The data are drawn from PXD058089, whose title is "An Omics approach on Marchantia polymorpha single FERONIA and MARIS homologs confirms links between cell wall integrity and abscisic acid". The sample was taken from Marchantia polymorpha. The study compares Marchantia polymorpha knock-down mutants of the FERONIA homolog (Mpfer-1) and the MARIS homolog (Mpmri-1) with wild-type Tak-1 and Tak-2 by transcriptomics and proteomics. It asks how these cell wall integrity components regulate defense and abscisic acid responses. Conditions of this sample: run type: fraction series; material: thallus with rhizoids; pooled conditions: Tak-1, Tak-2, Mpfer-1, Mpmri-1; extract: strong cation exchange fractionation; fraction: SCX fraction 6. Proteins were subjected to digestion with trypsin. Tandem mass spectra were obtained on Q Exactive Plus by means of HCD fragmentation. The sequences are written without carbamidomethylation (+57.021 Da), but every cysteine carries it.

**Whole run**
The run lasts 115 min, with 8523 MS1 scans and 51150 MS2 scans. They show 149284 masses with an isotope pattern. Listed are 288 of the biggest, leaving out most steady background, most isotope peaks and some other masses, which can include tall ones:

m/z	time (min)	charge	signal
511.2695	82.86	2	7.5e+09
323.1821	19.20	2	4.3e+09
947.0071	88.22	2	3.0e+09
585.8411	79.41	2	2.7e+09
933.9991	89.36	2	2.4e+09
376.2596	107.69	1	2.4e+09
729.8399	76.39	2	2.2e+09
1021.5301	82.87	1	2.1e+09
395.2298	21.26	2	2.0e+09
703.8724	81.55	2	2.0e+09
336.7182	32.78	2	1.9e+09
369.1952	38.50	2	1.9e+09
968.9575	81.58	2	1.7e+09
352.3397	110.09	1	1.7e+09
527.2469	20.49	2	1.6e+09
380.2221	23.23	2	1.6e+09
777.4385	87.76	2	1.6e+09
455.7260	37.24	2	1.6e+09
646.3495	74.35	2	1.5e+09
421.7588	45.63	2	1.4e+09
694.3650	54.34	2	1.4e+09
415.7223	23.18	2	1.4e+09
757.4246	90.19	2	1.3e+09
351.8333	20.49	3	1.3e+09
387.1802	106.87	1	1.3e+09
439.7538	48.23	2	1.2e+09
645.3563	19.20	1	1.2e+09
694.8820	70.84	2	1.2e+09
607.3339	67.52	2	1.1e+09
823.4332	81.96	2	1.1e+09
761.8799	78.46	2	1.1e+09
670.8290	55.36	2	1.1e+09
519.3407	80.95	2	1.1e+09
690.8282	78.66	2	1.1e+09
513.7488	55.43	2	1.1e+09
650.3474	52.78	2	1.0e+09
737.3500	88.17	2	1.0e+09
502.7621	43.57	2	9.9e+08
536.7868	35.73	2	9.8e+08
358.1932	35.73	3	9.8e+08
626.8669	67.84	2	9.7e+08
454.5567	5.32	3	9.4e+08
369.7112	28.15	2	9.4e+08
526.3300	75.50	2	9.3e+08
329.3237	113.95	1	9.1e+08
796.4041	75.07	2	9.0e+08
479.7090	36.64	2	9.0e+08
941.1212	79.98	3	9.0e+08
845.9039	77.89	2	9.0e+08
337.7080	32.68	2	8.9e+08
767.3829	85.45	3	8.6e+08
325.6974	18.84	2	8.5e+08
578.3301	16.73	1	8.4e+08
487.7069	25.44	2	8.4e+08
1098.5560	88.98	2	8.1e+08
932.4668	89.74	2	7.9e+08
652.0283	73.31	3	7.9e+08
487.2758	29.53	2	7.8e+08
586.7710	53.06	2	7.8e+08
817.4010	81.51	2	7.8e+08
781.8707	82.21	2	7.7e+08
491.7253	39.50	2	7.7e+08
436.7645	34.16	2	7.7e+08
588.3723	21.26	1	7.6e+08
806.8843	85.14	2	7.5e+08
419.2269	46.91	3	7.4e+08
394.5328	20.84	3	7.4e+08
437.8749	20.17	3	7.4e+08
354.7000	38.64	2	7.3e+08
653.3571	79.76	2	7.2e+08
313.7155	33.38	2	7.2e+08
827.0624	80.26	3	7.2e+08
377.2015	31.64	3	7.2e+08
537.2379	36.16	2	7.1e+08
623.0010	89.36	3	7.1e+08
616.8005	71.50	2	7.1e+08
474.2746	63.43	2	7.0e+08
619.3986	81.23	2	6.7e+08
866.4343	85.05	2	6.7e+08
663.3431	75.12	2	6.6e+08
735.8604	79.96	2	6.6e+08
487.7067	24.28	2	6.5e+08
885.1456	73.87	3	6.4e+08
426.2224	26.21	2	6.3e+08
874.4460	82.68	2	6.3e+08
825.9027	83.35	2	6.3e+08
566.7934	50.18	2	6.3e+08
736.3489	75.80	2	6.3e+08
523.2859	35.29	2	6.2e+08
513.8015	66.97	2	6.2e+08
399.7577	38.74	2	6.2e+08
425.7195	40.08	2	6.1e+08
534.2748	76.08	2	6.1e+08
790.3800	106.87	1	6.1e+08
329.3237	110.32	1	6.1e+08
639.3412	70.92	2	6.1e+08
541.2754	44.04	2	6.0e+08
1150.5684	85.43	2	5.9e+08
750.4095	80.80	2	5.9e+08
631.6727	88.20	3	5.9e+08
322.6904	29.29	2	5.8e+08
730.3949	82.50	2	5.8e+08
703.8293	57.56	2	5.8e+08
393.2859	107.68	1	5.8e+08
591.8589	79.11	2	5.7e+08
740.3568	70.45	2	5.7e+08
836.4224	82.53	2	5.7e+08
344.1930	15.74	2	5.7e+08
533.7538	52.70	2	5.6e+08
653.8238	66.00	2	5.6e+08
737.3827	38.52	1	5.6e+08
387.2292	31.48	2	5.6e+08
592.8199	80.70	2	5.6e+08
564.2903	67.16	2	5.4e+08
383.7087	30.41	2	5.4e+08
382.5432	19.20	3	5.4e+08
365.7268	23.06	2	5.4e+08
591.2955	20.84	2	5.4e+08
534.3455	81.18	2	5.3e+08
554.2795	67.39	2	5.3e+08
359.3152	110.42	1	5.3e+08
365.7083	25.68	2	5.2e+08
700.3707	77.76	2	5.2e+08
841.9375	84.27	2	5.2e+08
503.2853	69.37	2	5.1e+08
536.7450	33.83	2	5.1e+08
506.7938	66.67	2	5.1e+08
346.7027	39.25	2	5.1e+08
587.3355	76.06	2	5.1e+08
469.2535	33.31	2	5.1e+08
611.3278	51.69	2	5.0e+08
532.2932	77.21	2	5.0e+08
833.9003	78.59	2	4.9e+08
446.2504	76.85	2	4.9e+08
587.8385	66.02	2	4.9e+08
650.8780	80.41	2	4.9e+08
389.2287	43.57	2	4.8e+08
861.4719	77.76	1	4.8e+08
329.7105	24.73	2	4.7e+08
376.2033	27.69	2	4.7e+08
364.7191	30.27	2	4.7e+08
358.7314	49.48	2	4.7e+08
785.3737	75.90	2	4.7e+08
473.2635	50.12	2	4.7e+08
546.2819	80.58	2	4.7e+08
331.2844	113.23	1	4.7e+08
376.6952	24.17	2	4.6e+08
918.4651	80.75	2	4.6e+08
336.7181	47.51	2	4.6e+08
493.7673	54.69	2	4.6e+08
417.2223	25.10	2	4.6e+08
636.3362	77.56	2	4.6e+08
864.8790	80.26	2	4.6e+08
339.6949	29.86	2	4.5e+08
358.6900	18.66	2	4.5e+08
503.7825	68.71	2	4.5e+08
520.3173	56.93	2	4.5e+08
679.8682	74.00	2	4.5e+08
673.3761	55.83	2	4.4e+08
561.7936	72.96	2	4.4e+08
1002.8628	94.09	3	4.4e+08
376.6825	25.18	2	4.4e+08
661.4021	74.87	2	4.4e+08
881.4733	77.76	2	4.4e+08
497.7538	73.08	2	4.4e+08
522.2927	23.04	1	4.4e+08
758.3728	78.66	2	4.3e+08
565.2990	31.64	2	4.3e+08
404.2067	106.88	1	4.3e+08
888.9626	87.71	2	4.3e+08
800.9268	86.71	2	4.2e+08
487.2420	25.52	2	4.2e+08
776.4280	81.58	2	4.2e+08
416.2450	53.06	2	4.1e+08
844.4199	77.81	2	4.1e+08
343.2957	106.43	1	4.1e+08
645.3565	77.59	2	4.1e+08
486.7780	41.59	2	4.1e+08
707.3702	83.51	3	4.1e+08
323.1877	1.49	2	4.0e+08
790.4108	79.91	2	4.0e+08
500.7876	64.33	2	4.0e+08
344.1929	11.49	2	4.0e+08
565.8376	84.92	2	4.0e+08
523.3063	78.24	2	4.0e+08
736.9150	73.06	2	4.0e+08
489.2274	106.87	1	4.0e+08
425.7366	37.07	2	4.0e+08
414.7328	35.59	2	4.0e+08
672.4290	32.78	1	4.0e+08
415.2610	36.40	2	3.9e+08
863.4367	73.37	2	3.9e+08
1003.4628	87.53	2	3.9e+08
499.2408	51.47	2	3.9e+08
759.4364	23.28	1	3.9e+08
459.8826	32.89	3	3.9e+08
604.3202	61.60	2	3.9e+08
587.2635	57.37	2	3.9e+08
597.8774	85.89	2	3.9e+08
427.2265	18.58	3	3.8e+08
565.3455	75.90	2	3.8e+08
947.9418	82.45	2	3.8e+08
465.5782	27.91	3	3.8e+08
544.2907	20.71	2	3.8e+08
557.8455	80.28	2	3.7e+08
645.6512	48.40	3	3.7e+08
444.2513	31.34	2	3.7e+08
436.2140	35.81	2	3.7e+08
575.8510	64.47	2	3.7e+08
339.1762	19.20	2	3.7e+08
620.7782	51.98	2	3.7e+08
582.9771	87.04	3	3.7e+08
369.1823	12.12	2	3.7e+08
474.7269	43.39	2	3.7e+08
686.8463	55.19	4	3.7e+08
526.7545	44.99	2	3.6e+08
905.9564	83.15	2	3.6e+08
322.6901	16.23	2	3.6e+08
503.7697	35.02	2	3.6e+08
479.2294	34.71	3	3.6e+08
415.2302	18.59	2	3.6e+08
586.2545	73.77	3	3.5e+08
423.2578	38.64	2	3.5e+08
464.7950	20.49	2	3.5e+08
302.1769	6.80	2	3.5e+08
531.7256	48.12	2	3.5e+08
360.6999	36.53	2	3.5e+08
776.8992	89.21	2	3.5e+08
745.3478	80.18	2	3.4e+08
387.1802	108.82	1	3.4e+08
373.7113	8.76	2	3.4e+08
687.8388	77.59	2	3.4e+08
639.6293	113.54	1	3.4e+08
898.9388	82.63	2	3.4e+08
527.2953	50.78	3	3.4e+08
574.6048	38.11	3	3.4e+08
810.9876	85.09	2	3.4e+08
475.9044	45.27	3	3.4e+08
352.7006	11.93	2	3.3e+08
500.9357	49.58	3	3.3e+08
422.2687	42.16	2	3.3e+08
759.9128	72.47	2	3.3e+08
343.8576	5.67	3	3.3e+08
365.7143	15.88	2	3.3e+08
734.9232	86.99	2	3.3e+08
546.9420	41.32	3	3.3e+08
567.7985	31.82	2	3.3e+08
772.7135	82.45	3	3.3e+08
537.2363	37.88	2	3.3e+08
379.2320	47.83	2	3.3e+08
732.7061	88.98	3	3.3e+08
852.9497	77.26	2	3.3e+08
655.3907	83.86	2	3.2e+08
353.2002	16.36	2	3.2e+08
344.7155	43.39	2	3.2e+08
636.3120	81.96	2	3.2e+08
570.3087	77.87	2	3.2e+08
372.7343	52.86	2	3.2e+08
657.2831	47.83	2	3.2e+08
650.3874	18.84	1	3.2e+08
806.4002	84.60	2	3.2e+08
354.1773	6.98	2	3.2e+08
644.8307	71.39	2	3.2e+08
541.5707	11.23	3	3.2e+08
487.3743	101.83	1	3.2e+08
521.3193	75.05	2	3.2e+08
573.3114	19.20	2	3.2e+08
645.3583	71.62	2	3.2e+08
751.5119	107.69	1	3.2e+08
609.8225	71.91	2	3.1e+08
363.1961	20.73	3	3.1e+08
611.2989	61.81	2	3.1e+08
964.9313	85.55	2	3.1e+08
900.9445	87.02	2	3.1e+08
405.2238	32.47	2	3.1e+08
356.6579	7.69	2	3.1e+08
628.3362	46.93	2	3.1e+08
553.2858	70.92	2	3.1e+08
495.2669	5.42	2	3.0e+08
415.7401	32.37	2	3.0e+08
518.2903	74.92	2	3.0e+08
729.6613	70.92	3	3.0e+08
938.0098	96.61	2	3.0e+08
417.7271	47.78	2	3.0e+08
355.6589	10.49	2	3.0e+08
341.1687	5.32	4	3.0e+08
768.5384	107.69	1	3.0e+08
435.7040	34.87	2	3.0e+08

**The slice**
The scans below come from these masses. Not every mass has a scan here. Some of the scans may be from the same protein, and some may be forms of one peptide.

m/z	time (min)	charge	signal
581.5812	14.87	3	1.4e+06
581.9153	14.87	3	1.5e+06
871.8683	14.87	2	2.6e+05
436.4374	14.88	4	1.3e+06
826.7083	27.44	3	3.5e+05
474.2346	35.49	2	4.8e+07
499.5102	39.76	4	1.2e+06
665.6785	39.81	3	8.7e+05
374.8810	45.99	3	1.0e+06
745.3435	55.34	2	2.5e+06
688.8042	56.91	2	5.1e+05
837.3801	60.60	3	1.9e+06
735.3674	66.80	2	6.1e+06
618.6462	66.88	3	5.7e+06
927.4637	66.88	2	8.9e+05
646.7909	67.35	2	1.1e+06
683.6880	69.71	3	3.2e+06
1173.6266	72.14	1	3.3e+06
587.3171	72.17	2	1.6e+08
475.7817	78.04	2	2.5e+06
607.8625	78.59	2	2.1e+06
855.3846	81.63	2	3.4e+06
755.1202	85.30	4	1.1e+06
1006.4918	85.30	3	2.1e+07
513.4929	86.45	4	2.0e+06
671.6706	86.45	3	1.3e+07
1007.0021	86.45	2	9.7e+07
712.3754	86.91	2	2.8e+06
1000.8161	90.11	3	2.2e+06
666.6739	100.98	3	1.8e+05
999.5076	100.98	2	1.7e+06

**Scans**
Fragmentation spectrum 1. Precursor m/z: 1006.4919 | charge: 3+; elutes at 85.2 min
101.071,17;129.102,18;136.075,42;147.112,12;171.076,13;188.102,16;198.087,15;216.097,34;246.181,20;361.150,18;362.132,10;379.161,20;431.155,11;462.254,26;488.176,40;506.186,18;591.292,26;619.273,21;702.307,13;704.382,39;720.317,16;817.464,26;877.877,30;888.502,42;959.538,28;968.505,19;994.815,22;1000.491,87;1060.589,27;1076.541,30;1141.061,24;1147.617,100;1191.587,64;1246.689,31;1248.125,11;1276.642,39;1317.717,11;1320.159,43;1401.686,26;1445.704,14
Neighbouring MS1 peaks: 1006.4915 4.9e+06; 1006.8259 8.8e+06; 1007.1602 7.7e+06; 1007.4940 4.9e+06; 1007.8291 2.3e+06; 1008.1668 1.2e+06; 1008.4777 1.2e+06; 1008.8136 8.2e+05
ID: QSYSGLTESEGGFKDNAVSTAAILESEVK
Chance of being right: 0.99
Protein: 23 kDa subunit of oxygen evolving system of photosystem II (AXG93_3817s1310, A0A176W0G6)
Peak identities: y1 +K = 147.112 | y2 +V = 246.181 | y4 +SE = 462.254 | y5 +E = 591.292 | y6 +L = 704.382 | y7 +I = 817.464 | y8 +A = 888.502 | y9 +A = 959.538 | y10 +T = 1060.589 | y11 +S = 1147.617 | y12 +V = 1246.689 | y13 +A = 1317.717 | y19++ = 968.505 | y21++ +SE = 1076.541 | y22++ +E = 1141.061 | y23++ +T = 1191.587 | y24++ +L = 1248.125 | y25++ +G = 1276.642 | y26++ +S = 1320.159 | y27++ +Y = 1401.686 | b2 +QS = 216.097 | b3 +Y = 379.161 | y1-H2O = 129.102 | b2-H2O = 198.087 | b3-H2O = 361.150 | b3-NH3 = 362.132 | b5-NH3 = 506.186 | b6-NH3 = 619.273 | b7-NH3 = 720.317 | b17-NH3++ = 877.877 | a1 = 101.071 | a2 = 188.102 | p-H2O+++ = 1000.491 | imm Y = 136.075

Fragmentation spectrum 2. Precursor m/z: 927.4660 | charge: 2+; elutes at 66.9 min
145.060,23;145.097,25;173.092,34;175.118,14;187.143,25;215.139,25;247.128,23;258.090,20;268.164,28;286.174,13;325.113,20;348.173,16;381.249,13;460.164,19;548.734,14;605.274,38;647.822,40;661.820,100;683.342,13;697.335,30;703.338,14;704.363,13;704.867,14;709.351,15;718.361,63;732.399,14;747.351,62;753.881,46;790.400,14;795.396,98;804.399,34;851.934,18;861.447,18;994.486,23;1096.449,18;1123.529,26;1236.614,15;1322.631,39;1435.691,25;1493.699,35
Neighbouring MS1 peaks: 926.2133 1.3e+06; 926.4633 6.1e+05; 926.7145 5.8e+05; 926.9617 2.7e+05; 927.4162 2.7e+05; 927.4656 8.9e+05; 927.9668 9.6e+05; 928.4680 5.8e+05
ID: TADGDEGGKHQLIIATID
Chance of being right: 0.90
Protein: 23 kDa subunit of oxygen evolving system of photosystem II (AXG93_3817s1310, A0A176W0G6)
Peak identities: y2 +ID = 247.128 | y3 +T = 348.173 | b2 +TA = 173.092 | b5 +DGD = 460.164 | b11 = 1096.449 | b11++ = 548.734 | b12++ +L = 605.274 | b13 +I = 1322.631 | b13++ = 661.820 | b14 +I = 1435.691 | b14++ = 718.361 | b15++ +A = 753.881 | b16++ +T = 804.399 | b14-H2O++ = 709.351 | b16-H2O++ = 795.396 | b17-H2O++ = 851.934 | a2 = 145.097 | internal-TI-CO = 187.143 | internal-TI = 215.139 | internal-IAT-H2O = 268.164 | internal-IAT = 286.174

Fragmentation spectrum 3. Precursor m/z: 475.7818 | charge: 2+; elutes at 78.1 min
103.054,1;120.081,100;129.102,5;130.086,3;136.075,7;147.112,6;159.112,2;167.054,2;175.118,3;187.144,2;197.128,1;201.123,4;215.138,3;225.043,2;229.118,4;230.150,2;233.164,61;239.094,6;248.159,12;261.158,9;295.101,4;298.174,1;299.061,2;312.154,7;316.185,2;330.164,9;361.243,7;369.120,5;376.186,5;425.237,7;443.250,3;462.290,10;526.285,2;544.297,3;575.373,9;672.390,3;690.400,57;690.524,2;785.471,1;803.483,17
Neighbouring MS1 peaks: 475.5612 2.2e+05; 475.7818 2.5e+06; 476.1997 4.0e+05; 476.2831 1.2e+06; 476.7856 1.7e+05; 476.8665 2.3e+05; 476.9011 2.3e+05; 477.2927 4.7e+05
ID: FLDITLTK
Chance of being right: 0.99
Protein: CTP synthase (AXG93_1923s1840, A0A176VDH8)
Peak identities: y1 +K = 147.112 | y2 +T = 248.159 | y3 +L = 361.243 | y4 +T = 462.290 | y5 +I = 575.373 | y6 +D = 690.400 | y7 +L = 803.483 | b2 +FL = 261.158 | b3 +D = 376.186 | y1-H2O = 129.102 | y1-NH3 = 130.086 | y2-H2O = 230.150 | y6-H2O = 672.390 | y7-H2O = 785.471 | a2 = 233.164 | internal-IT-CO = 187.144 | internal-IT-H2O = 197.128 | internal-LD-CO = 201.123 | internal-IT = 215.138 | internal-LD = 229.118 | internal-TLT-H2O = 298.174 | internal-DIT-H2O = 312.154 | internal-TLT = 316.185 | internal-DIT = 330.164 | internal-LDIT = 443.250 | imm F = 120.081

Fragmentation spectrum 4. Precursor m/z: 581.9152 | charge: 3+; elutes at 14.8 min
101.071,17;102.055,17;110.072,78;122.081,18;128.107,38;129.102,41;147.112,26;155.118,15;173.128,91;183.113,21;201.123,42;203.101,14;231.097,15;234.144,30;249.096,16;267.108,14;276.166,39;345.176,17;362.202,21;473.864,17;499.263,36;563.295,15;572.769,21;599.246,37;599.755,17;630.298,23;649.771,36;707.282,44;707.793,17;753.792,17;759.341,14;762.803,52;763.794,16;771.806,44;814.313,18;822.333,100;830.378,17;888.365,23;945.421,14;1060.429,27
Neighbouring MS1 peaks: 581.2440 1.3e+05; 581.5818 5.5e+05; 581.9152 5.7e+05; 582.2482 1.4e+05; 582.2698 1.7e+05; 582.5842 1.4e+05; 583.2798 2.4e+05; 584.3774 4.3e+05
ID: VTEDTHDDAEMHQSK isolated at M+1
Chance of being right: 0.99
Protein: Uncharacterized protein (Mp_6g09950, A0AAF6BQF0)
Peak identities: y1 +K = 147.112 | y2 +S = 234.144 | y3 +Q = 362.202 | y4 +H = 499.263 | y5 +M = 630.298 | y6 +E = 759.341 | y7 +A = 830.378 | y9 +DD = 1060.429 | y10++ +H = 599.246 | y11++ +T = 649.771 | y12++ +D = 707.282 | y13++ +E = 771.806 | y14++ +T = 822.333 | b2 +VT = 201.123 | y1-H2O = 129.102 | y3-NH3 = 345.176 | y13-H2O++ = 762.803 | b2-H2O = 183.113 | a2 = 173.128 | internal-TE-CO = 203.101 | internal-TE = 231.097 | imm Q = 101.071 | imm E = 102.055 | imm H = 110.072

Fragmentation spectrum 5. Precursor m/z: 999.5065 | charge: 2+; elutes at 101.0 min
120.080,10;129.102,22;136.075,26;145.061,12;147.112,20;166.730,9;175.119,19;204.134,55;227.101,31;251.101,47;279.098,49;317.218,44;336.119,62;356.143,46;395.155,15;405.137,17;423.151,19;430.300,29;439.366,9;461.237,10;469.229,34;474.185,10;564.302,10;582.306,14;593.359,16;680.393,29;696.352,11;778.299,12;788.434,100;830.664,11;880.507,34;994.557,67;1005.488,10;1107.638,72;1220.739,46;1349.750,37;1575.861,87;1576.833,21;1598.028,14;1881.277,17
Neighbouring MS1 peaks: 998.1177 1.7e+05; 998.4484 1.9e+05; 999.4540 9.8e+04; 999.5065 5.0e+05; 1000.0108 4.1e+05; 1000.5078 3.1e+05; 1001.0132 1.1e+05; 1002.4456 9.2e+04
ID: DYGSPEELLNSLSYLLGK
Chance of being right: 0.99
Protein: 23 kDa subunit of oxygen evolving system of photosystem II (AXG93_3817s1310, A0A176W0G6)
Peak identities: y1 +K = 147.112 | y2 +G = 204.134 | y3 +L = 317.218 | y4 +L = 430.300 | y5 +Y = 593.359 | y6 +S = 680.393 | y8 +SL = 880.507 | y9 +N = 994.557 | y10 +L = 1107.638 | y11 +L = 1220.739 | y12 +E = 1349.750 | y14 +PE = 1575.861 | y14++ = 788.434 | b2 +DY = 279.098 | b3 +G = 336.119 | b4 +S = 423.151 | b7 +PEE = 778.299 | y1-H2O = 129.102 | b4-H2O = 405.137 | a2 = 251.101 | a4 = 395.155 | internal-GS = 145.061 | internal-PE = 227.101 | internal-PEE = 356.143 | internal-PEEL = 469.229 | internal-PEELLN = 696.352 | imm Y = 136.075

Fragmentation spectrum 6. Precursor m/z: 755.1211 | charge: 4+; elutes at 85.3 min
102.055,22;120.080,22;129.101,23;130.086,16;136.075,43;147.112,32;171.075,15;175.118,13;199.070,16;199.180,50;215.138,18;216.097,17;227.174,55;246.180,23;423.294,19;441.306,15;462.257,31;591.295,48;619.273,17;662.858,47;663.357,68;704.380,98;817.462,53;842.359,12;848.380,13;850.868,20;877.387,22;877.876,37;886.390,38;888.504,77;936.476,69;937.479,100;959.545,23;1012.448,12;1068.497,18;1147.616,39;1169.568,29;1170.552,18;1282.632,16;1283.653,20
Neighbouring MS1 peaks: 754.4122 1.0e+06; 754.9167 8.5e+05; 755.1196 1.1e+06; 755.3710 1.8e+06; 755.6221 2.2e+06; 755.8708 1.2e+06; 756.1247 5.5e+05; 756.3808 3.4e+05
Same neutral mass as scan 1, in a different charge state and at about the same time. The peaks in common include scan 1's y2, y4, y5, y6, y7, y8, y9 and y11.
ID: QSYSGLTESEGGFKDNAVSTAAILESEVK
Chance of being right: 0.90
Protein: 23 kDa subunit of oxygen evolving system of photosystem II (AXG93_3817s1310, A0A176W0G6)
Peak identities: y1 +K = 147.112 | y2 +V = 246.180 | y4 +SE = 462.257 | y5 +E = 591.295 | y6 +L = 704.380 | y7 +I = 817.462 | y8 +A = 888.504 | y9 +A = 959.545 | y11 +ST = 1147.616 | b2 +QS = 216.097 | b16++ = 850.868 | b17++ +A = 886.390 | y1-H2O = 129.101 | y1-NH3 = 130.086 | b2-NH3 = 199.070 | b6-NH3 = 619.273 | b8-H2O = 848.380 | b16-NH3++ = 842.359 | b17-H2O++ = 877.387 | b17-NH3++ = 877.876 | internal-IL-CO = 199.180 | internal-LT = 215.138 | internal-IL = 227.174 | imm E = 102.055 | imm F = 120.080 | imm Y = 136.075

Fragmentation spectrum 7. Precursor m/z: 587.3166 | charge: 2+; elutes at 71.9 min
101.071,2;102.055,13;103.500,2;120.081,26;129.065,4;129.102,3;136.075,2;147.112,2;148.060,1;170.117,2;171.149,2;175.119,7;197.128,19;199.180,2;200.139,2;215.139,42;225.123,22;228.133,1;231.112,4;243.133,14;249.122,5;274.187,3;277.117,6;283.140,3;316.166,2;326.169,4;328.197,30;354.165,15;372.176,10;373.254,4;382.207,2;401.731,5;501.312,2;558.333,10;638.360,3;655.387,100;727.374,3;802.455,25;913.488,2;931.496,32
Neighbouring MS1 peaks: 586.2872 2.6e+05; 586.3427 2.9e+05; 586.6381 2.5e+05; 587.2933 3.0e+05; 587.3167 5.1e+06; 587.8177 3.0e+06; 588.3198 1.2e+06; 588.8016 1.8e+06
ID: EIEFPGQVVR
Chance of being right: 0.99
Protein: 23 kDa subunit of oxygen evolving system of photosystem II (AXG93_3817s1310, A0A176W0G6)
Peak identities: y1 +R = 175.119 | y2 +V = 274.187 | y3 +V = 373.254 | y4 +Q = 501.312 | y5 +G = 558.333 | y6 +P = 655.387 | y6++ = 328.197 | y7 +F = 802.455 | y7++ = 401.731 | y8 +E = 931.496 | b2 +EI = 243.133 | b3 +E = 372.176 | y6-NH3 = 638.360 | y8-H2O = 913.488 | b2-H2O = 225.123 | b3-H2O = 354.165 | a1 = 102.055 | a2 = 215.139 | internal-QV-CO = 200.139 | internal-QV = 228.133 | internal-EF-CO = 249.122 | internal-EF = 277.117 | internal-PGQ = 283.140 | internal-PGQV = 382.207 | imm Q = 101.071 | imm F = 120.081

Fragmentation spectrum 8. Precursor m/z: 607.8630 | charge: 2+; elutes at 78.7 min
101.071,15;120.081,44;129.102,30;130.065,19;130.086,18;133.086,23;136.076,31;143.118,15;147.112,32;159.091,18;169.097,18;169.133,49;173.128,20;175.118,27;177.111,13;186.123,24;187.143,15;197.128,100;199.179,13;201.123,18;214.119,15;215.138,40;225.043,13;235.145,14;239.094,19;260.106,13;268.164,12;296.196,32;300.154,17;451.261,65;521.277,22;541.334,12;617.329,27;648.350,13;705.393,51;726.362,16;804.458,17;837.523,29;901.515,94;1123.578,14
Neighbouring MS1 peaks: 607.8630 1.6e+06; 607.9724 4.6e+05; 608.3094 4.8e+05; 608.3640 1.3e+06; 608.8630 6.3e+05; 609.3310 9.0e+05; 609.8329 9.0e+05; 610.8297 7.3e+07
ID: LTVPVAIAM(+15.99)VGK
Chance of being right: 0.98
Protein: CTP synthase (AXG93_1923s1840, A0A176VDH8)
Peak identities: y1 +K = 147.112 | y5 = 521.277 | y7 +AI = 705.393 | y8 +V = 804.458 | y9 +P = 901.515 | y9++ = 451.261 | b2 +LT = 215.138 | y1-H2O = 129.102 | y1-NH3 = 130.086 | y2-H2O = 186.123 | y6-NH3 = 617.329 | b2-H2O = 197.128 | b3-H2O = 296.196 | a2 = 187.143 | internal-TV-CO = 173.128 | internal-TV = 201.123 | internal-PVA = 268.164

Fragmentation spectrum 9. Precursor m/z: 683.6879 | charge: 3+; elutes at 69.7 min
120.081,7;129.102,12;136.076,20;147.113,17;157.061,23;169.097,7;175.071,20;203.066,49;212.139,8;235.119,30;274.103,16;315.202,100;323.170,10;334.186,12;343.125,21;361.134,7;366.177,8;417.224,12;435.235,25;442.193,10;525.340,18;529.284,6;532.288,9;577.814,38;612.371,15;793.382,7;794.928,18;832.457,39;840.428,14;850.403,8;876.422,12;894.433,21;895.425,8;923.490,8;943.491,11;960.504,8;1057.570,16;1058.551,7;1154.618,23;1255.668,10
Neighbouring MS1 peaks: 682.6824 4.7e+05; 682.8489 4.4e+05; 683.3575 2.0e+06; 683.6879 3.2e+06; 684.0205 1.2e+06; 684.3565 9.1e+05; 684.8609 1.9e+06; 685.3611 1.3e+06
ID: SDASVPHVTPPQGYSPIPAK isolated at M+1
Chance of being right: 0.99
Protein: Uncharacterized protein (Mp_6g09950, A0AAF6BQF0)
Peak identities: y1 +K = 147.113 | y3 +PA = 315.202 | y5 +PI = 525.340 | y6 +S = 612.371 | y8 +GY = 832.457 | y9 +Q = 960.504 | y10 +P = 1057.570 | y10++ = 529.284 | y11 +P = 1154.618 | y11++ = 577.814 | y12 +T = 1255.668 | y15++ +PHV = 794.928 | y18++ +ASV = 923.490 | b2 +SD = 203.066 | b3 +A = 274.103 | b4 +S = 361.134 | b8 = 793.382 | b9 +T = 894.433 | y1-H2O = 129.102 | y9-NH3 = 943.491 | b4-H2O = 343.125 | b5-H2O = 442.193 | b9-H2O = 876.422 | a2 = 175.071 | internal-PA = 169.097 | internal-PH = 235.119 | internal-PPQ = 323.170 | internal-VPH = 334.186 | internal-PHVT = 435.235 | internal-PHVTP = 532.288 | imm Y = 136.076

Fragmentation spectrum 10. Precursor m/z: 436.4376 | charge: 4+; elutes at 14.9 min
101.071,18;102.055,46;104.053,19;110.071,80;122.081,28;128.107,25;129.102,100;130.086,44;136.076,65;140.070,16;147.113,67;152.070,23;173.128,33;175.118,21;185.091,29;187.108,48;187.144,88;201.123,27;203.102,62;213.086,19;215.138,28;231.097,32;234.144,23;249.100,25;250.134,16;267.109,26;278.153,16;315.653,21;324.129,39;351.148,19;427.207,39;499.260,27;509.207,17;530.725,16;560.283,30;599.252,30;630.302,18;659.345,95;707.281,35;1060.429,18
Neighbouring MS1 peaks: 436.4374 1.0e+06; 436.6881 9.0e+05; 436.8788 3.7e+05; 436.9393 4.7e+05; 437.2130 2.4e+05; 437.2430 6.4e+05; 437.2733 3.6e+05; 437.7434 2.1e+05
ID: VTEDTHDDAEMHQSK
Chance of being right: 0.99
Protein: Uncharacterized protein (Mp_6g09950, A0AAF6BQF0)
Peak identities: y1 +K = 147.113 | y2 +S = 234.144 | y4 +HQ = 499.260 | y4++ = 250.134 | y5 +M = 630.302 | y5++ = 315.653 | y9 = 1060.429 | y9++ = 530.725 | y10++ +H = 599.252 | y12++ +DT = 707.281 | b2 +VT = 201.123 | y1-H2O = 129.102 | y1-NH3 = 130.086 | a2 = 173.128 | imm Q = 101.071 | imm E = 102.055 | imm M = 104.053 | imm H = 110.071

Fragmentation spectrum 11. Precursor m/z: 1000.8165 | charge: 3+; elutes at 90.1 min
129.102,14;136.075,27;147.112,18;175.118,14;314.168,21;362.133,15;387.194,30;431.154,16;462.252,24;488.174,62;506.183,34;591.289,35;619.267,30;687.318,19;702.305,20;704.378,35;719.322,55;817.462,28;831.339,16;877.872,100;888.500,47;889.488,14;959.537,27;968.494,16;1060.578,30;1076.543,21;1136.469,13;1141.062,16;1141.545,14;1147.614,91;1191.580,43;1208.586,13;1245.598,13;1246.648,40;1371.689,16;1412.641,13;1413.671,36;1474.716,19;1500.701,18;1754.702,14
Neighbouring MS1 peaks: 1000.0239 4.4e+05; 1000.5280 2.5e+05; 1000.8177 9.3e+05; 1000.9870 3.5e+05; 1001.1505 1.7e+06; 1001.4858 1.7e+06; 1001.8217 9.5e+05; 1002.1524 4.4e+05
Against scan 1, the neutral mass is about 17.03 Da lighter. Shared peaks include that scan's y8, y9, y10, y11, y19++, y21++, y22++ and y23++. Shifted by that mass: scan 1's b3 to 362.133.
ID: (-17.03)-QSYSGLTESEGGFKDNAVSTAAILESEVK
Chance of being right: 0.99
Protein: 23 kDa subunit of oxygen evolving system of photosystem II (AXG93_3817s1310, A0A176W0G6)
Peak identities: y1 +K = 147.112 | y4 +SEV = 462.252 | y5 +E = 591.289 | y6 +L = 704.378 | y7 +I = 817.462 | y8 +A = 888.500 | y9 +A = 959.537 | y10 +T = 1060.578 | y11 +S = 1147.614 | y19++ = 968.494 | y21++ +SE = 1076.543 | y22++ +E = 1141.062 | y23++ +T = 1191.580 | b3 +(-17.03)-QSY = 362.133 | b5 +SG = 506.183 | b6 +L = 619.267 | b17++ = 877.872 | y1-H2O = 129.102 | b4-H2O = 431.154 | b5-H2O = 488.174 | b7-H2O = 702.305 | b8-H2O = 831.339 | p++ = 1500.701 | imm Y = 136.075

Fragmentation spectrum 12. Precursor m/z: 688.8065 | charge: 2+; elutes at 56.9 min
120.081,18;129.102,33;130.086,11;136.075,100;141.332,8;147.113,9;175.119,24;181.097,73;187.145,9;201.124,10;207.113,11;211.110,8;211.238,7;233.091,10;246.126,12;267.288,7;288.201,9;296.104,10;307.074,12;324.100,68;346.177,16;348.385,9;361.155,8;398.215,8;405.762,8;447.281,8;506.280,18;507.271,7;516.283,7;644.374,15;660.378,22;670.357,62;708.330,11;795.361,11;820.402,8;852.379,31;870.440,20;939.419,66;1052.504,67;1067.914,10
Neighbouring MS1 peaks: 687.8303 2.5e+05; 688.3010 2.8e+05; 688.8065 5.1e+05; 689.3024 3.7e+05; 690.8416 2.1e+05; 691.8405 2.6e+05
ID: YCLSGSSDSMIR isolated at M+1
Chance of being right: 0.99
Protein: Uncharacterized protein (Mp_6g09950, A0AAF6BQF0)
Peak identities: y1 +R = 175.119 | y2 +I = 288.201 | y4 +SM = 506.280 | y6 +SD = 708.330 | y7 +S = 795.361 | y8 +G = 852.379 | y9 +S = 939.419 | y10 +L = 1052.504 | b2 +YC = 324.100 | a2 = 296.104 | internal-LS = 201.124 | internal-CLS = 361.155 | imm Y = 136.075

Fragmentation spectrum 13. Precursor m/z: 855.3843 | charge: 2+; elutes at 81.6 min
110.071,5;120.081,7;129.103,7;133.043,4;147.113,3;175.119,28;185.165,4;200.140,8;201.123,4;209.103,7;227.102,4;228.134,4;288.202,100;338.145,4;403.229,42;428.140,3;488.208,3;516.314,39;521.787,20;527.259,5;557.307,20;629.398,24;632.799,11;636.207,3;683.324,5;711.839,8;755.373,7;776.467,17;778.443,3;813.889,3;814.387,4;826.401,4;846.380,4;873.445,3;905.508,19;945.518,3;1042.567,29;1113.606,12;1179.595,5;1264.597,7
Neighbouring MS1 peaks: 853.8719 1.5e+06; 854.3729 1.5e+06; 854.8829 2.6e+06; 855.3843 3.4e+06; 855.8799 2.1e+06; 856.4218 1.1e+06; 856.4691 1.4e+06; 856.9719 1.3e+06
ID: no peptide assigned

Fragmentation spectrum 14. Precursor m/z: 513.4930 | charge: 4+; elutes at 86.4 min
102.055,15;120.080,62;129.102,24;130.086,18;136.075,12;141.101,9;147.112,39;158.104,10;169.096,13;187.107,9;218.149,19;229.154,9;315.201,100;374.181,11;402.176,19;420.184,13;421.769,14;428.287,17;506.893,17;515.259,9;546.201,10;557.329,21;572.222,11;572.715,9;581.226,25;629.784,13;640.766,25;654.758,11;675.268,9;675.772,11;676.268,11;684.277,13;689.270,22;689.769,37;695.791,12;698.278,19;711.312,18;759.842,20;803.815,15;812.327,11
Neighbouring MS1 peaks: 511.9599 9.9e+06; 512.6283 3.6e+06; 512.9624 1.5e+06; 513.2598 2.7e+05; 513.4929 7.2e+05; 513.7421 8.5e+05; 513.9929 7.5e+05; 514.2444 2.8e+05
ID: QSGFIPYSGEGFSVEIPAK, carrying a potassium ion in place of a proton (+37.956 Da) at an undetermined site
Chance of being right: 0.90
Protein: 23 kDa subunit of oxygen evolving system of photosystem II (AXG93_3817s1310, A0A176W0G6)
Peak identities: y1 +K = 147.112 | y2 +A = 218.149 | y3 +P = 315.201 | y3++ = 158.104 | y4 +I = 428.287 | y5 +E = 557.329 | y12++ = 629.784 | y13++ +Y = 711.312 | y14++ +P = 759.842 | b4 = 420.184 | y1-H2O = 129.102 | y1-NH3 = 130.086 | b4-H2O = 402.176 | b5-H2O = 515.259 | internal-PA-CO = 141.101 | internal-PA = 169.096 | internal-SV = 187.107 | imm E = 102.055 | imm F = 120.080 | imm Y = 136.075

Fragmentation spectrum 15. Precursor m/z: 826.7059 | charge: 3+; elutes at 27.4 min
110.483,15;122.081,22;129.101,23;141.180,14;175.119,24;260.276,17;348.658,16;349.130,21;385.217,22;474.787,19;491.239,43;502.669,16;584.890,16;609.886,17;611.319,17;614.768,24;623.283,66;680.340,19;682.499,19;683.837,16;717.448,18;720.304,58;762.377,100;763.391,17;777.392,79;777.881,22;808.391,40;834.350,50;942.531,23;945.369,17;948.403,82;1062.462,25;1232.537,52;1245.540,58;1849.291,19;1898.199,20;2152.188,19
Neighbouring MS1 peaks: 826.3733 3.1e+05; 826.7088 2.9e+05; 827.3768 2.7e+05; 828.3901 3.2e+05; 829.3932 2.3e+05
ID: KQQATTSSGNNDPSLNNGGDGCVR isolated at M+1
Chance of being right: 0.90
Protein: WIBG Mago-binding domain-containing protein (AXG93_1864s1260, A0A176WPH3)
Peak identities: y1 +R = 175.119 | y4 +GCV = 491.239 | y7 +GGD = 720.304 | y8 +N = 834.350 | y9 +N = 948.403 | y12 +PSL = 1245.540 | y12++ = 623.283 | b3 +KQQ = 385.217 | b12 = 1232.537 | y12-NH3++ = 614.768

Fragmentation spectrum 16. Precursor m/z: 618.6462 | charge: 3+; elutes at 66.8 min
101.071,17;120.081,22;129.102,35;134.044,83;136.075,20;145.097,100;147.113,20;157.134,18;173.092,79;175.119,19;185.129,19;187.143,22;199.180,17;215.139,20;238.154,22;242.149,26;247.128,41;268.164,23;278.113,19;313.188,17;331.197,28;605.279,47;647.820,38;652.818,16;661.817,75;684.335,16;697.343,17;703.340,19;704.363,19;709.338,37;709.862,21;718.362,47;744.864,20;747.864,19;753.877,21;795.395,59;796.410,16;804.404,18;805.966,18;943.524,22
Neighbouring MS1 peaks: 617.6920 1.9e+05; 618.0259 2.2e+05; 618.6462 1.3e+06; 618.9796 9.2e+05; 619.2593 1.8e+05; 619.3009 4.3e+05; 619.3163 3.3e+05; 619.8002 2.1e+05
The same neutral mass as scan 2, in a different charge state and at about the same time. Shared peaks include that scan's b2, b12++, b13++, b14++, b15++, b16++ and y2.
ID: TADGDEGGKHQLIIATID
Chance of being right: 0.90
Protein: 23 kDa subunit of oxygen evolving system of photosystem II (AXG93_3817s1310, A0A176W0G6)
Peak identities: y1 +D = 134.044 | y2 +I = 247.128 | b2 +TA = 173.092 | b12++ = 605.279 | b13++ +I = 661.817 | b14++ +I = 718.362 | b15++ +A = 753.877 | b16++ +T = 804.404 | b13-H2O++ = 652.818 | b16-H2O++ = 795.395 | a2 = 145.097 | internal-IA-CO = 157.134 | internal-IA = 185.129 | internal-TI-CO = 187.143 | internal-TI = 215.139 | internal-QL = 242.149 | imm Q = 101.071

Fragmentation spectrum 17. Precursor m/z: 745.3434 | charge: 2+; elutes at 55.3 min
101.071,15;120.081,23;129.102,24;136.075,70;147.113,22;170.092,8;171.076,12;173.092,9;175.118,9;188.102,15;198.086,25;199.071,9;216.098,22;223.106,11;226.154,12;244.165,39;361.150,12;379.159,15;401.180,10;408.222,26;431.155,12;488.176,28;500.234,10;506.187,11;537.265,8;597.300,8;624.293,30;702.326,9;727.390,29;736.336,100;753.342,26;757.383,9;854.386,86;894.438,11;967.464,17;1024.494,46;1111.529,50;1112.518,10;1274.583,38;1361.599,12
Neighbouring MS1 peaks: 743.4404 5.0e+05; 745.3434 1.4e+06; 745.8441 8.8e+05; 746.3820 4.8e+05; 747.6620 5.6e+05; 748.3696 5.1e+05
Relative to scan 1, the neutral mass is about 1527.78 Da lighter. The peaks in common include that scan's b2, b3 and y1.
ID: QSYSGLTESEGGFK
Chance of being right: 0.99
Protein: 23 kDa subunit of oxygen evolving system of photosystem II (AXG93_3817s1310, A0A176W0G6)
Peak identities: y1 +K = 147.113 | y4 +GGF = 408.222 | y5 +E = 537.265 | y6 +S = 624.293 | y7 +E = 753.342 | y8 +T = 854.386 | y9 +L = 967.464 | y10 +G = 1024.494 | y11 +S = 1111.529 | y12 +Y = 1274.583 | y13 +S = 1361.599 | b2 +QS = 216.098 | b3 +Y = 379.159 | y1-H2O = 129.102 | b2-H2O = 198.086 | b2-NH3 = 199.071 | b3-H2O = 361.150 | b5-NH3 = 506.187 | a1 = 101.071 | a2 = 188.102 | p-H2O++ = 736.336 | imm F = 120.081 | imm Y = 136.075

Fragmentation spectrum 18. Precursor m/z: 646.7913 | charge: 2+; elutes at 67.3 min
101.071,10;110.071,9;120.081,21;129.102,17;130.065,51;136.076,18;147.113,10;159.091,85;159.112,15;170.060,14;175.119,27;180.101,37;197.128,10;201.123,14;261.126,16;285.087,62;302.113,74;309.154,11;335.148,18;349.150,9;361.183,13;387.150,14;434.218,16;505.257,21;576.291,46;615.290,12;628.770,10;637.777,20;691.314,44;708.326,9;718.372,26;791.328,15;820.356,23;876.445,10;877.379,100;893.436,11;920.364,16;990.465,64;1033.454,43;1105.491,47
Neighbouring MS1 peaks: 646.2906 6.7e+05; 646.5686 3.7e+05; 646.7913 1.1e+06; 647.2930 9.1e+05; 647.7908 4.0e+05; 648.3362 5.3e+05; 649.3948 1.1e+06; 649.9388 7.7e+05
ID: WDLGEDAAVCR isolated at M+1
Chance of being right: 0.99
Protein: Uncharacterized protein (Mp_6g09950, A0AAF6BQF0)
Peak identities: y1 +R = 175.119 | y2 +C = 335.148 | y3 +V = 434.218 | y4 +A = 505.257 | y5 +A = 576.291 | y6 +D = 691.314 | y7 +E = 820.356 | y8 +G = 877.379 | y9 +L = 990.465 | y10 +D = 1105.491 | b2 +WD = 302.113 | p-NH3++ = 637.777 | internal-EDAA = 387.150 | imm W = 159.091

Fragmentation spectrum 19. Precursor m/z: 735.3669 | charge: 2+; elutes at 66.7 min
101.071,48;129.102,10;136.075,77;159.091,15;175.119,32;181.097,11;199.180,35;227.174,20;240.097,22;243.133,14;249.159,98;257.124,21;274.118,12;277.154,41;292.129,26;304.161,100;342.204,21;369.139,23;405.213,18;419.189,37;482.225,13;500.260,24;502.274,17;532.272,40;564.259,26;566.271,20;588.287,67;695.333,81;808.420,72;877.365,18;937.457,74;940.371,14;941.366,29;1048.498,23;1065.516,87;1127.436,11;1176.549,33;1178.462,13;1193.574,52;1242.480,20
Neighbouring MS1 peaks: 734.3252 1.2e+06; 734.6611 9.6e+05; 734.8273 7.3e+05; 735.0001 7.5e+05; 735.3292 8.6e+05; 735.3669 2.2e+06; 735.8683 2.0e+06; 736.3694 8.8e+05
ID: LYQQELYIDER
Chance of being right: 0.99
Protein: CTP synthase (AXG93_1923s1840, A0A176VDH8)
Peak identities: y1 +R = 175.119 | y2 +E = 304.161 | y3 +D = 419.189 | y4 +I = 532.272 | y5 +Y = 695.333 | y6 +L = 808.420 | y7 +E = 937.457 | y8 +Q = 1065.516 | y9 +Q = 1193.574 | b2 +LY = 277.154 | b3 +Q = 405.213 | y8-NH3 = 1048.498 | y9-NH3 = 1176.549 | y9-H2O++ = 588.287 | a2 = 249.159 | internal-EL = 243.133 | internal-QQ = 257.124 | internal-YQ = 292.129 | imm Q = 101.071 | imm Y = 136.075

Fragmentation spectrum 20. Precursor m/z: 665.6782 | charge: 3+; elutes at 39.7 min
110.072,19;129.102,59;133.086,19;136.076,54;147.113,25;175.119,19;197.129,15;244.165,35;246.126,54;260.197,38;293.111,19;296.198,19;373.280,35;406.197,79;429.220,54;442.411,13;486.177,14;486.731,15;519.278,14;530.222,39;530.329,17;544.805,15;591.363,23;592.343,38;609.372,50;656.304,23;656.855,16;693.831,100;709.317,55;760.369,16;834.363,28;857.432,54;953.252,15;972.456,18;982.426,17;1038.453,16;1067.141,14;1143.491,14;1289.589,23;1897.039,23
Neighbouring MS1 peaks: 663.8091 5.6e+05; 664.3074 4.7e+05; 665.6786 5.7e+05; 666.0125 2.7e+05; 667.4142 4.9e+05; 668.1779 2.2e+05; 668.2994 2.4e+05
ID: QGKPVVPPGYDPDDASKPK
Chance of being right: 0.90
Protein: WIBG Mago-binding domain-containing protein (AXG93_1864s1260, A0A176WPH3)
Peak identities: y1 +K = 147.113 | y2 +P = 244.165 | y5 +ASK = 530.329 | y7 +DD = 760.369 | y8 +P = 857.432 | y8++ = 429.220 | y9 +D = 972.456 | y9++ = 486.731 | y12 +PGY = 1289.589 | y13++ +P = 693.831 | b6 = 609.372 | y1-H2O = 129.102 | b6-H2O = 591.363 | b6-NH3 = 592.343 | internal-PV = 197.129 | internal-PVV = 296.198 | internal-PPGYD = 530.222 | imm Y = 136.076

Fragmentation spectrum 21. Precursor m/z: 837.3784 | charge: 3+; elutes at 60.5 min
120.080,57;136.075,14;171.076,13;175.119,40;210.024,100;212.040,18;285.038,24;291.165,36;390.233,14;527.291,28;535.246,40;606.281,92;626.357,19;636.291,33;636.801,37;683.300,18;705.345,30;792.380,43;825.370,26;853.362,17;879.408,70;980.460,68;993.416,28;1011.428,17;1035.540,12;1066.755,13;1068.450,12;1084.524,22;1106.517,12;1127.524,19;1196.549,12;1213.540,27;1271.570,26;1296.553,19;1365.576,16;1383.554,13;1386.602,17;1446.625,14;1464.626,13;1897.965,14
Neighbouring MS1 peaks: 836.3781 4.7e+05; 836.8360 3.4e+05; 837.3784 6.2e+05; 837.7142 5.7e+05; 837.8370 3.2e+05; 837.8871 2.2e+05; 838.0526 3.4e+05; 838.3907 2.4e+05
ID: VAHEGTEEGTIDGSFTSSVASTGDR
Chance of being right: 0.99
Protein: Uncharacterized protein (Mp_6g09950, A0AAF6BQF0)
Peak identities: y1 +R = 175.119 | y5 = 535.246 | y6 +A = 606.281 | y7 +V = 705.345 | y8 +S = 792.380 | y9 +S = 879.408 | y10 +T = 980.460 | y11 +F = 1127.524 | y13 +GS = 1271.570 | y13++ = 636.291 | y14 +D = 1386.602 | b8 = 853.362 | b10 +GT = 1011.428 | b13 +IDG = 1296.553 | y12-H2O = 1196.549 | b10-H2O = 993.416 | b11-H2O = 1106.517 | b14-H2O = 1365.576 | b14-H2O++ = 683.300 | a8 = 825.370 | imm F = 120.080

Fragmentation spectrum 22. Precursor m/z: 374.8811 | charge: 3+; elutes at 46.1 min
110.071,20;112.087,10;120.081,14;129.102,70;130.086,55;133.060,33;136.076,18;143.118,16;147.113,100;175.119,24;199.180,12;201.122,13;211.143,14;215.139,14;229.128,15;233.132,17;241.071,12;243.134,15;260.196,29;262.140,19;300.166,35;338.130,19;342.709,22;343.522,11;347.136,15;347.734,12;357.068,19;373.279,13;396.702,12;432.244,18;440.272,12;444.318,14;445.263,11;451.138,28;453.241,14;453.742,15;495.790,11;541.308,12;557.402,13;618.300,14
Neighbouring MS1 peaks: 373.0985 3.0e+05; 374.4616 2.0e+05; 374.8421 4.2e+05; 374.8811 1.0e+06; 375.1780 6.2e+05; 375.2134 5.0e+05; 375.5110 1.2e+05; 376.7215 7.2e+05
ID: DQNAHLAILK
Chance of being right: 0.99
Protein: CTP synthase (AXG93_1923s1840, A0A176VDH8)
Peak identities: y1 +K = 147.113 | y2 +L = 260.196 | y3 +I = 373.279 | y4 +A = 444.318 | y5 +L = 557.402 | y6++ +H = 347.734 | y8++ +NA = 440.272 | y1-H2O = 129.102 | y1-NH3 = 130.086 | y9-NH3++ = 495.790 | imm H = 110.071

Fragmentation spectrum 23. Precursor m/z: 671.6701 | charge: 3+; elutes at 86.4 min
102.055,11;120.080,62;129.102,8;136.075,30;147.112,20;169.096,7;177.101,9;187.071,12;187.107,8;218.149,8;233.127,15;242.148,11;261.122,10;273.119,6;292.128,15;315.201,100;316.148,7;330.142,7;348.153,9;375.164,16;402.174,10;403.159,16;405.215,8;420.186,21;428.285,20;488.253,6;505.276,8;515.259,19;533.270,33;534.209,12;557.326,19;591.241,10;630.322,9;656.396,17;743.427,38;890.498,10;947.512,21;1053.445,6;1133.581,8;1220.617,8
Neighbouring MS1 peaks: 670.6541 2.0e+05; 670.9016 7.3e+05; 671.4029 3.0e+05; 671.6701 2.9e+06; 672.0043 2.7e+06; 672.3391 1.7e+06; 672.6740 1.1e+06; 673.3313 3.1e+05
Relative to scan 14, the neutral mass is about 37.95 Da lighter. The peaks in common include scan 14's b4, y1, y2, y3, y4 and y5.
ID: QSGFIPYSGEGFSVEIPAK
Chance of being right: 0.99
Protein: 23 kDa subunit of oxygen evolving system of photosystem II (AXG93_3817s1310, A0A176W0G6)
Peak identities: y1 +K = 147.112 | y2 +A = 218.149 | y3 +P = 315.201 | y4 +I = 428.285 | y5 +E = 557.326 | y6 +V = 656.396 | y7 +S = 743.427 | y8 +F = 890.498 | y9 +G = 947.512 | y11 +GE = 1133.581 | y12 +S = 1220.617 | b3 +QSG = 273.119 | b4 +F = 420.186 | b5 +I = 533.270 | b6 +P = 630.322 | y1-H2O = 129.102 | b4-H2O = 402.174 | b4-NH3 = 403.159 | b5-H2O = 515.259 | a5 = 505.276 | internal-PA = 169.096 | internal-GE = 187.071 | internal-SV = 187.107 | internal-PY-CO = 233.127 | internal-PY = 261.122 | internal-SGF = 292.128 | internal-SVE = 316.148 | internal-PYS-H2O = 330.142 | internal-PYS = 348.153 | internal-SGFI = 405.215 | internal-PYSGEG = 591.241 | imm E = 102.055 | imm F = 120.080 | imm Y = 136.075

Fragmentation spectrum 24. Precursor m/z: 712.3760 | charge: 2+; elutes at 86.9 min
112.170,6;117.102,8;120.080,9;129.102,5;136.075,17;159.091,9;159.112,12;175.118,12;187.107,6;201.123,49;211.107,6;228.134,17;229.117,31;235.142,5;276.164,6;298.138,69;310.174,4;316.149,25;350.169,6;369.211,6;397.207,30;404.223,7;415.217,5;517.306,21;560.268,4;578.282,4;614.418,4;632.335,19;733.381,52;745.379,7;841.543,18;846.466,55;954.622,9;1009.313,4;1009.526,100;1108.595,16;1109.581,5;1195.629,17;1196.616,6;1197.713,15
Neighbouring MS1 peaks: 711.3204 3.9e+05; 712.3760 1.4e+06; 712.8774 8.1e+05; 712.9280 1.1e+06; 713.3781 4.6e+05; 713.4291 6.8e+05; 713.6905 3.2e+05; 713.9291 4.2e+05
ID: DLSVYLTDLQTR
Chance of being right: 0.99
Protein: Uncharacterized protein (Mp_6g09950, A0AAF6BQF0)
Peak identities: y1 +R = 175.118 | y2 +T = 276.164 | y3 +Q = 404.223 | y4 +L = 517.306 | y5 +D = 632.335 | y6 +T = 733.381 | y7 +L = 846.466 | y8 +Y = 1009.526 | y9 +V = 1108.595 | y10 +S = 1195.629 | b2 +DL = 229.117 | b3 +S = 316.149 | b4 +V = 415.217 | b5 +Y = 578.282 | b2-H2O = 211.107 | b3-H2O = 298.138 | b4-H2O = 397.207 | b5-H2O = 560.268 | a2 = 201.123 | internal-SV-CO = 159.112 | internal-SV = 187.107 | internal-SVY = 350.169 | imm Y = 136.075

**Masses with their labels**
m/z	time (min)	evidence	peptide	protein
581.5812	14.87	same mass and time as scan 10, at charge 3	VTEDTHDDAEMHQSK	Uncharacterized protein (A0AAF6BQF0)
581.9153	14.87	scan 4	VTEDTHDDAEMHQSK isolated at M+1	Uncharacterized protein (A0AAF6BQF0)
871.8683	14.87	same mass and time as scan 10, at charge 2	VTEDTHDDAEMHQSK	Uncharacterized protein (A0AAF6BQF0)
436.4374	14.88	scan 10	VTEDTHDDAEMHQSK	Uncharacterized protein (A0AAF6BQF0)
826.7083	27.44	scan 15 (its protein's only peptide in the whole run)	KQQATTSSGNNDPSLNNGGDGCVR isolated at M+1	WIBG Mago-binding domain-containing protein (A0A176WPH3) (rests on one peptide)
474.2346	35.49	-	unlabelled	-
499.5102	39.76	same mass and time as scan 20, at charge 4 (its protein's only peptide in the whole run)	QGKPVVPPGYDPDDASKPK	WIBG Mago-binding domain-containing protein (A0A176WPH3) (rests on one peptide)
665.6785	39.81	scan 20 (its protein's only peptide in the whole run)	QGKPVVPPGYDPDDASKPK	WIBG Mago-binding domain-containing protein (A0A176WPH3) (rests on one peptide)
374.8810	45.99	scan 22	DQNAHLAILK	CTP synthase (A0A176VDH8)
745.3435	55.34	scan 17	QSYSGLTESEGGFK	23 kDa subunit of oxygen evolving system of photosystem II (A0A176W0G6)
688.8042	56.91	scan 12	YCLSGSSDSMIR isolated at M+1	Uncharacterized protein (A0AAF6BQF0)
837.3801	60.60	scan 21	VAHEGTEEGTIDGSFTSSVASTGDR	Uncharacterized protein (A0AAF6BQF0)
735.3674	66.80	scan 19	LYQQELYIDER	CTP synthase (A0A176VDH8)
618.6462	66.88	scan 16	TADGDEGGKHQLIIATID	23 kDa subunit of oxygen evolving system of photosystem II (A0A176W0G6)
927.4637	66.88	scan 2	TADGDEGGKHQLIIATID	23 kDa subunit of oxygen evolving system of photosystem II (A0A176W0G6)
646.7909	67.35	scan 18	WDLGEDAAVCR isolated at M+1	Uncharacterized protein (A0AAF6BQF0)
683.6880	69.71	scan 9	SDASVPHVTPPQGYSPIPAK isolated at M+1	Uncharacterized protein (A0AAF6BQF0)
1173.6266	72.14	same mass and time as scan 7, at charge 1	EIEFPGQVVR	23 kDa subunit of oxygen evolving system of photosystem II (A0A176W0G6)
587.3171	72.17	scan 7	EIEFPGQVVR	23 kDa subunit of oxygen evolving system of photosystem II (A0A176W0G6)
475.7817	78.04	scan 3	FLDITLTK	CTP synthase (A0A176VDH8)
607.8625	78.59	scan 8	LTVPVAIAM(+15.99)VGK	CTP synthase (A0A176VDH8)
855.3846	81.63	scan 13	unlabelled	-
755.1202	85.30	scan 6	QSYSGLTESEGGFKDNAVSTAAILESEVK	23 kDa subunit of oxygen evolving system of photosystem II (A0A176W0G6)
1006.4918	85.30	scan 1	QSYSGLTESEGGFKDNAVSTAAILESEVK	23 kDa subunit of oxygen evolving system of photosystem II (A0A176W0G6)
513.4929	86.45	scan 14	QSGFIPYSGEGFSVEIPAK with a potassium ion in place of a proton (+37.956 Da) (unlocalised)	23 kDa subunit of oxygen evolving system of photosystem II (A0A176W0G6)
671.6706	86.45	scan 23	QSGFIPYSGEGFSVEIPAK	23 kDa subunit of oxygen evolving system of photosystem II (A0A176W0G6)
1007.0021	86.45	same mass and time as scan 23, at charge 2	QSGFIPYSGEGFSVEIPAK	23 kDa subunit of oxygen evolving system of photosystem II (A0A176W0G6)
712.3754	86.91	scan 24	DLSVYLTDLQTR	Uncharacterized protein (A0AAF6BQF0)
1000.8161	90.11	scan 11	(-17.03)-QSYSGLTESEGGFKDNAVSTAAILESEVK	23 kDa subunit of oxygen evolving system of photosystem II (A0A176W0G6)
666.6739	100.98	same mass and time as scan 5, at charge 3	DYGSPEELLNSLSYLLGK	23 kDa subunit of oxygen evolving system of photosystem II (A0A176W0G6)
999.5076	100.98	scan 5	DYGSPEELLNSLSYLLGK	23 kDa subunit of oxygen evolving system of photosystem II (A0A176W0G6)

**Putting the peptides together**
- Scans 1, 2, 5, 6, 7, 11, 14, 16, 17 and 23: 6 peptides of 23 kDa subunit of oxygen evolving system of photosystem II (AXG93_3817s1310, A0A176W0G6). These scans cover residues 101-119, 125-134, 159-205 and 221-238 of its 272 residues.
- Scans 3, 8, 19 and 22: 4 peptides of CTP synthase (AXG93_1923s1840, A0A176VDH8). These scans cover residues 77-84, 259-268, 296-307 and 468-478 of its 684 residues.
- Scans 4, 9, 10, 12, 18, 21 and 24: 6 peptides of Uncharacterized protein (Mp_6g09950, A0AAF6BQF0). These scans cover residues 67-77, 165-189, 195-214, 273-284, 322-333 and 566-580 of its 766 residues.
- Scans 15 and 20: 2 peptides of WIBG Mago-binding domain-containing protein (AXG93_1864s1260, A0A176WPH3). These scans cover residues 53-71 and 85-108 of its 208 residues.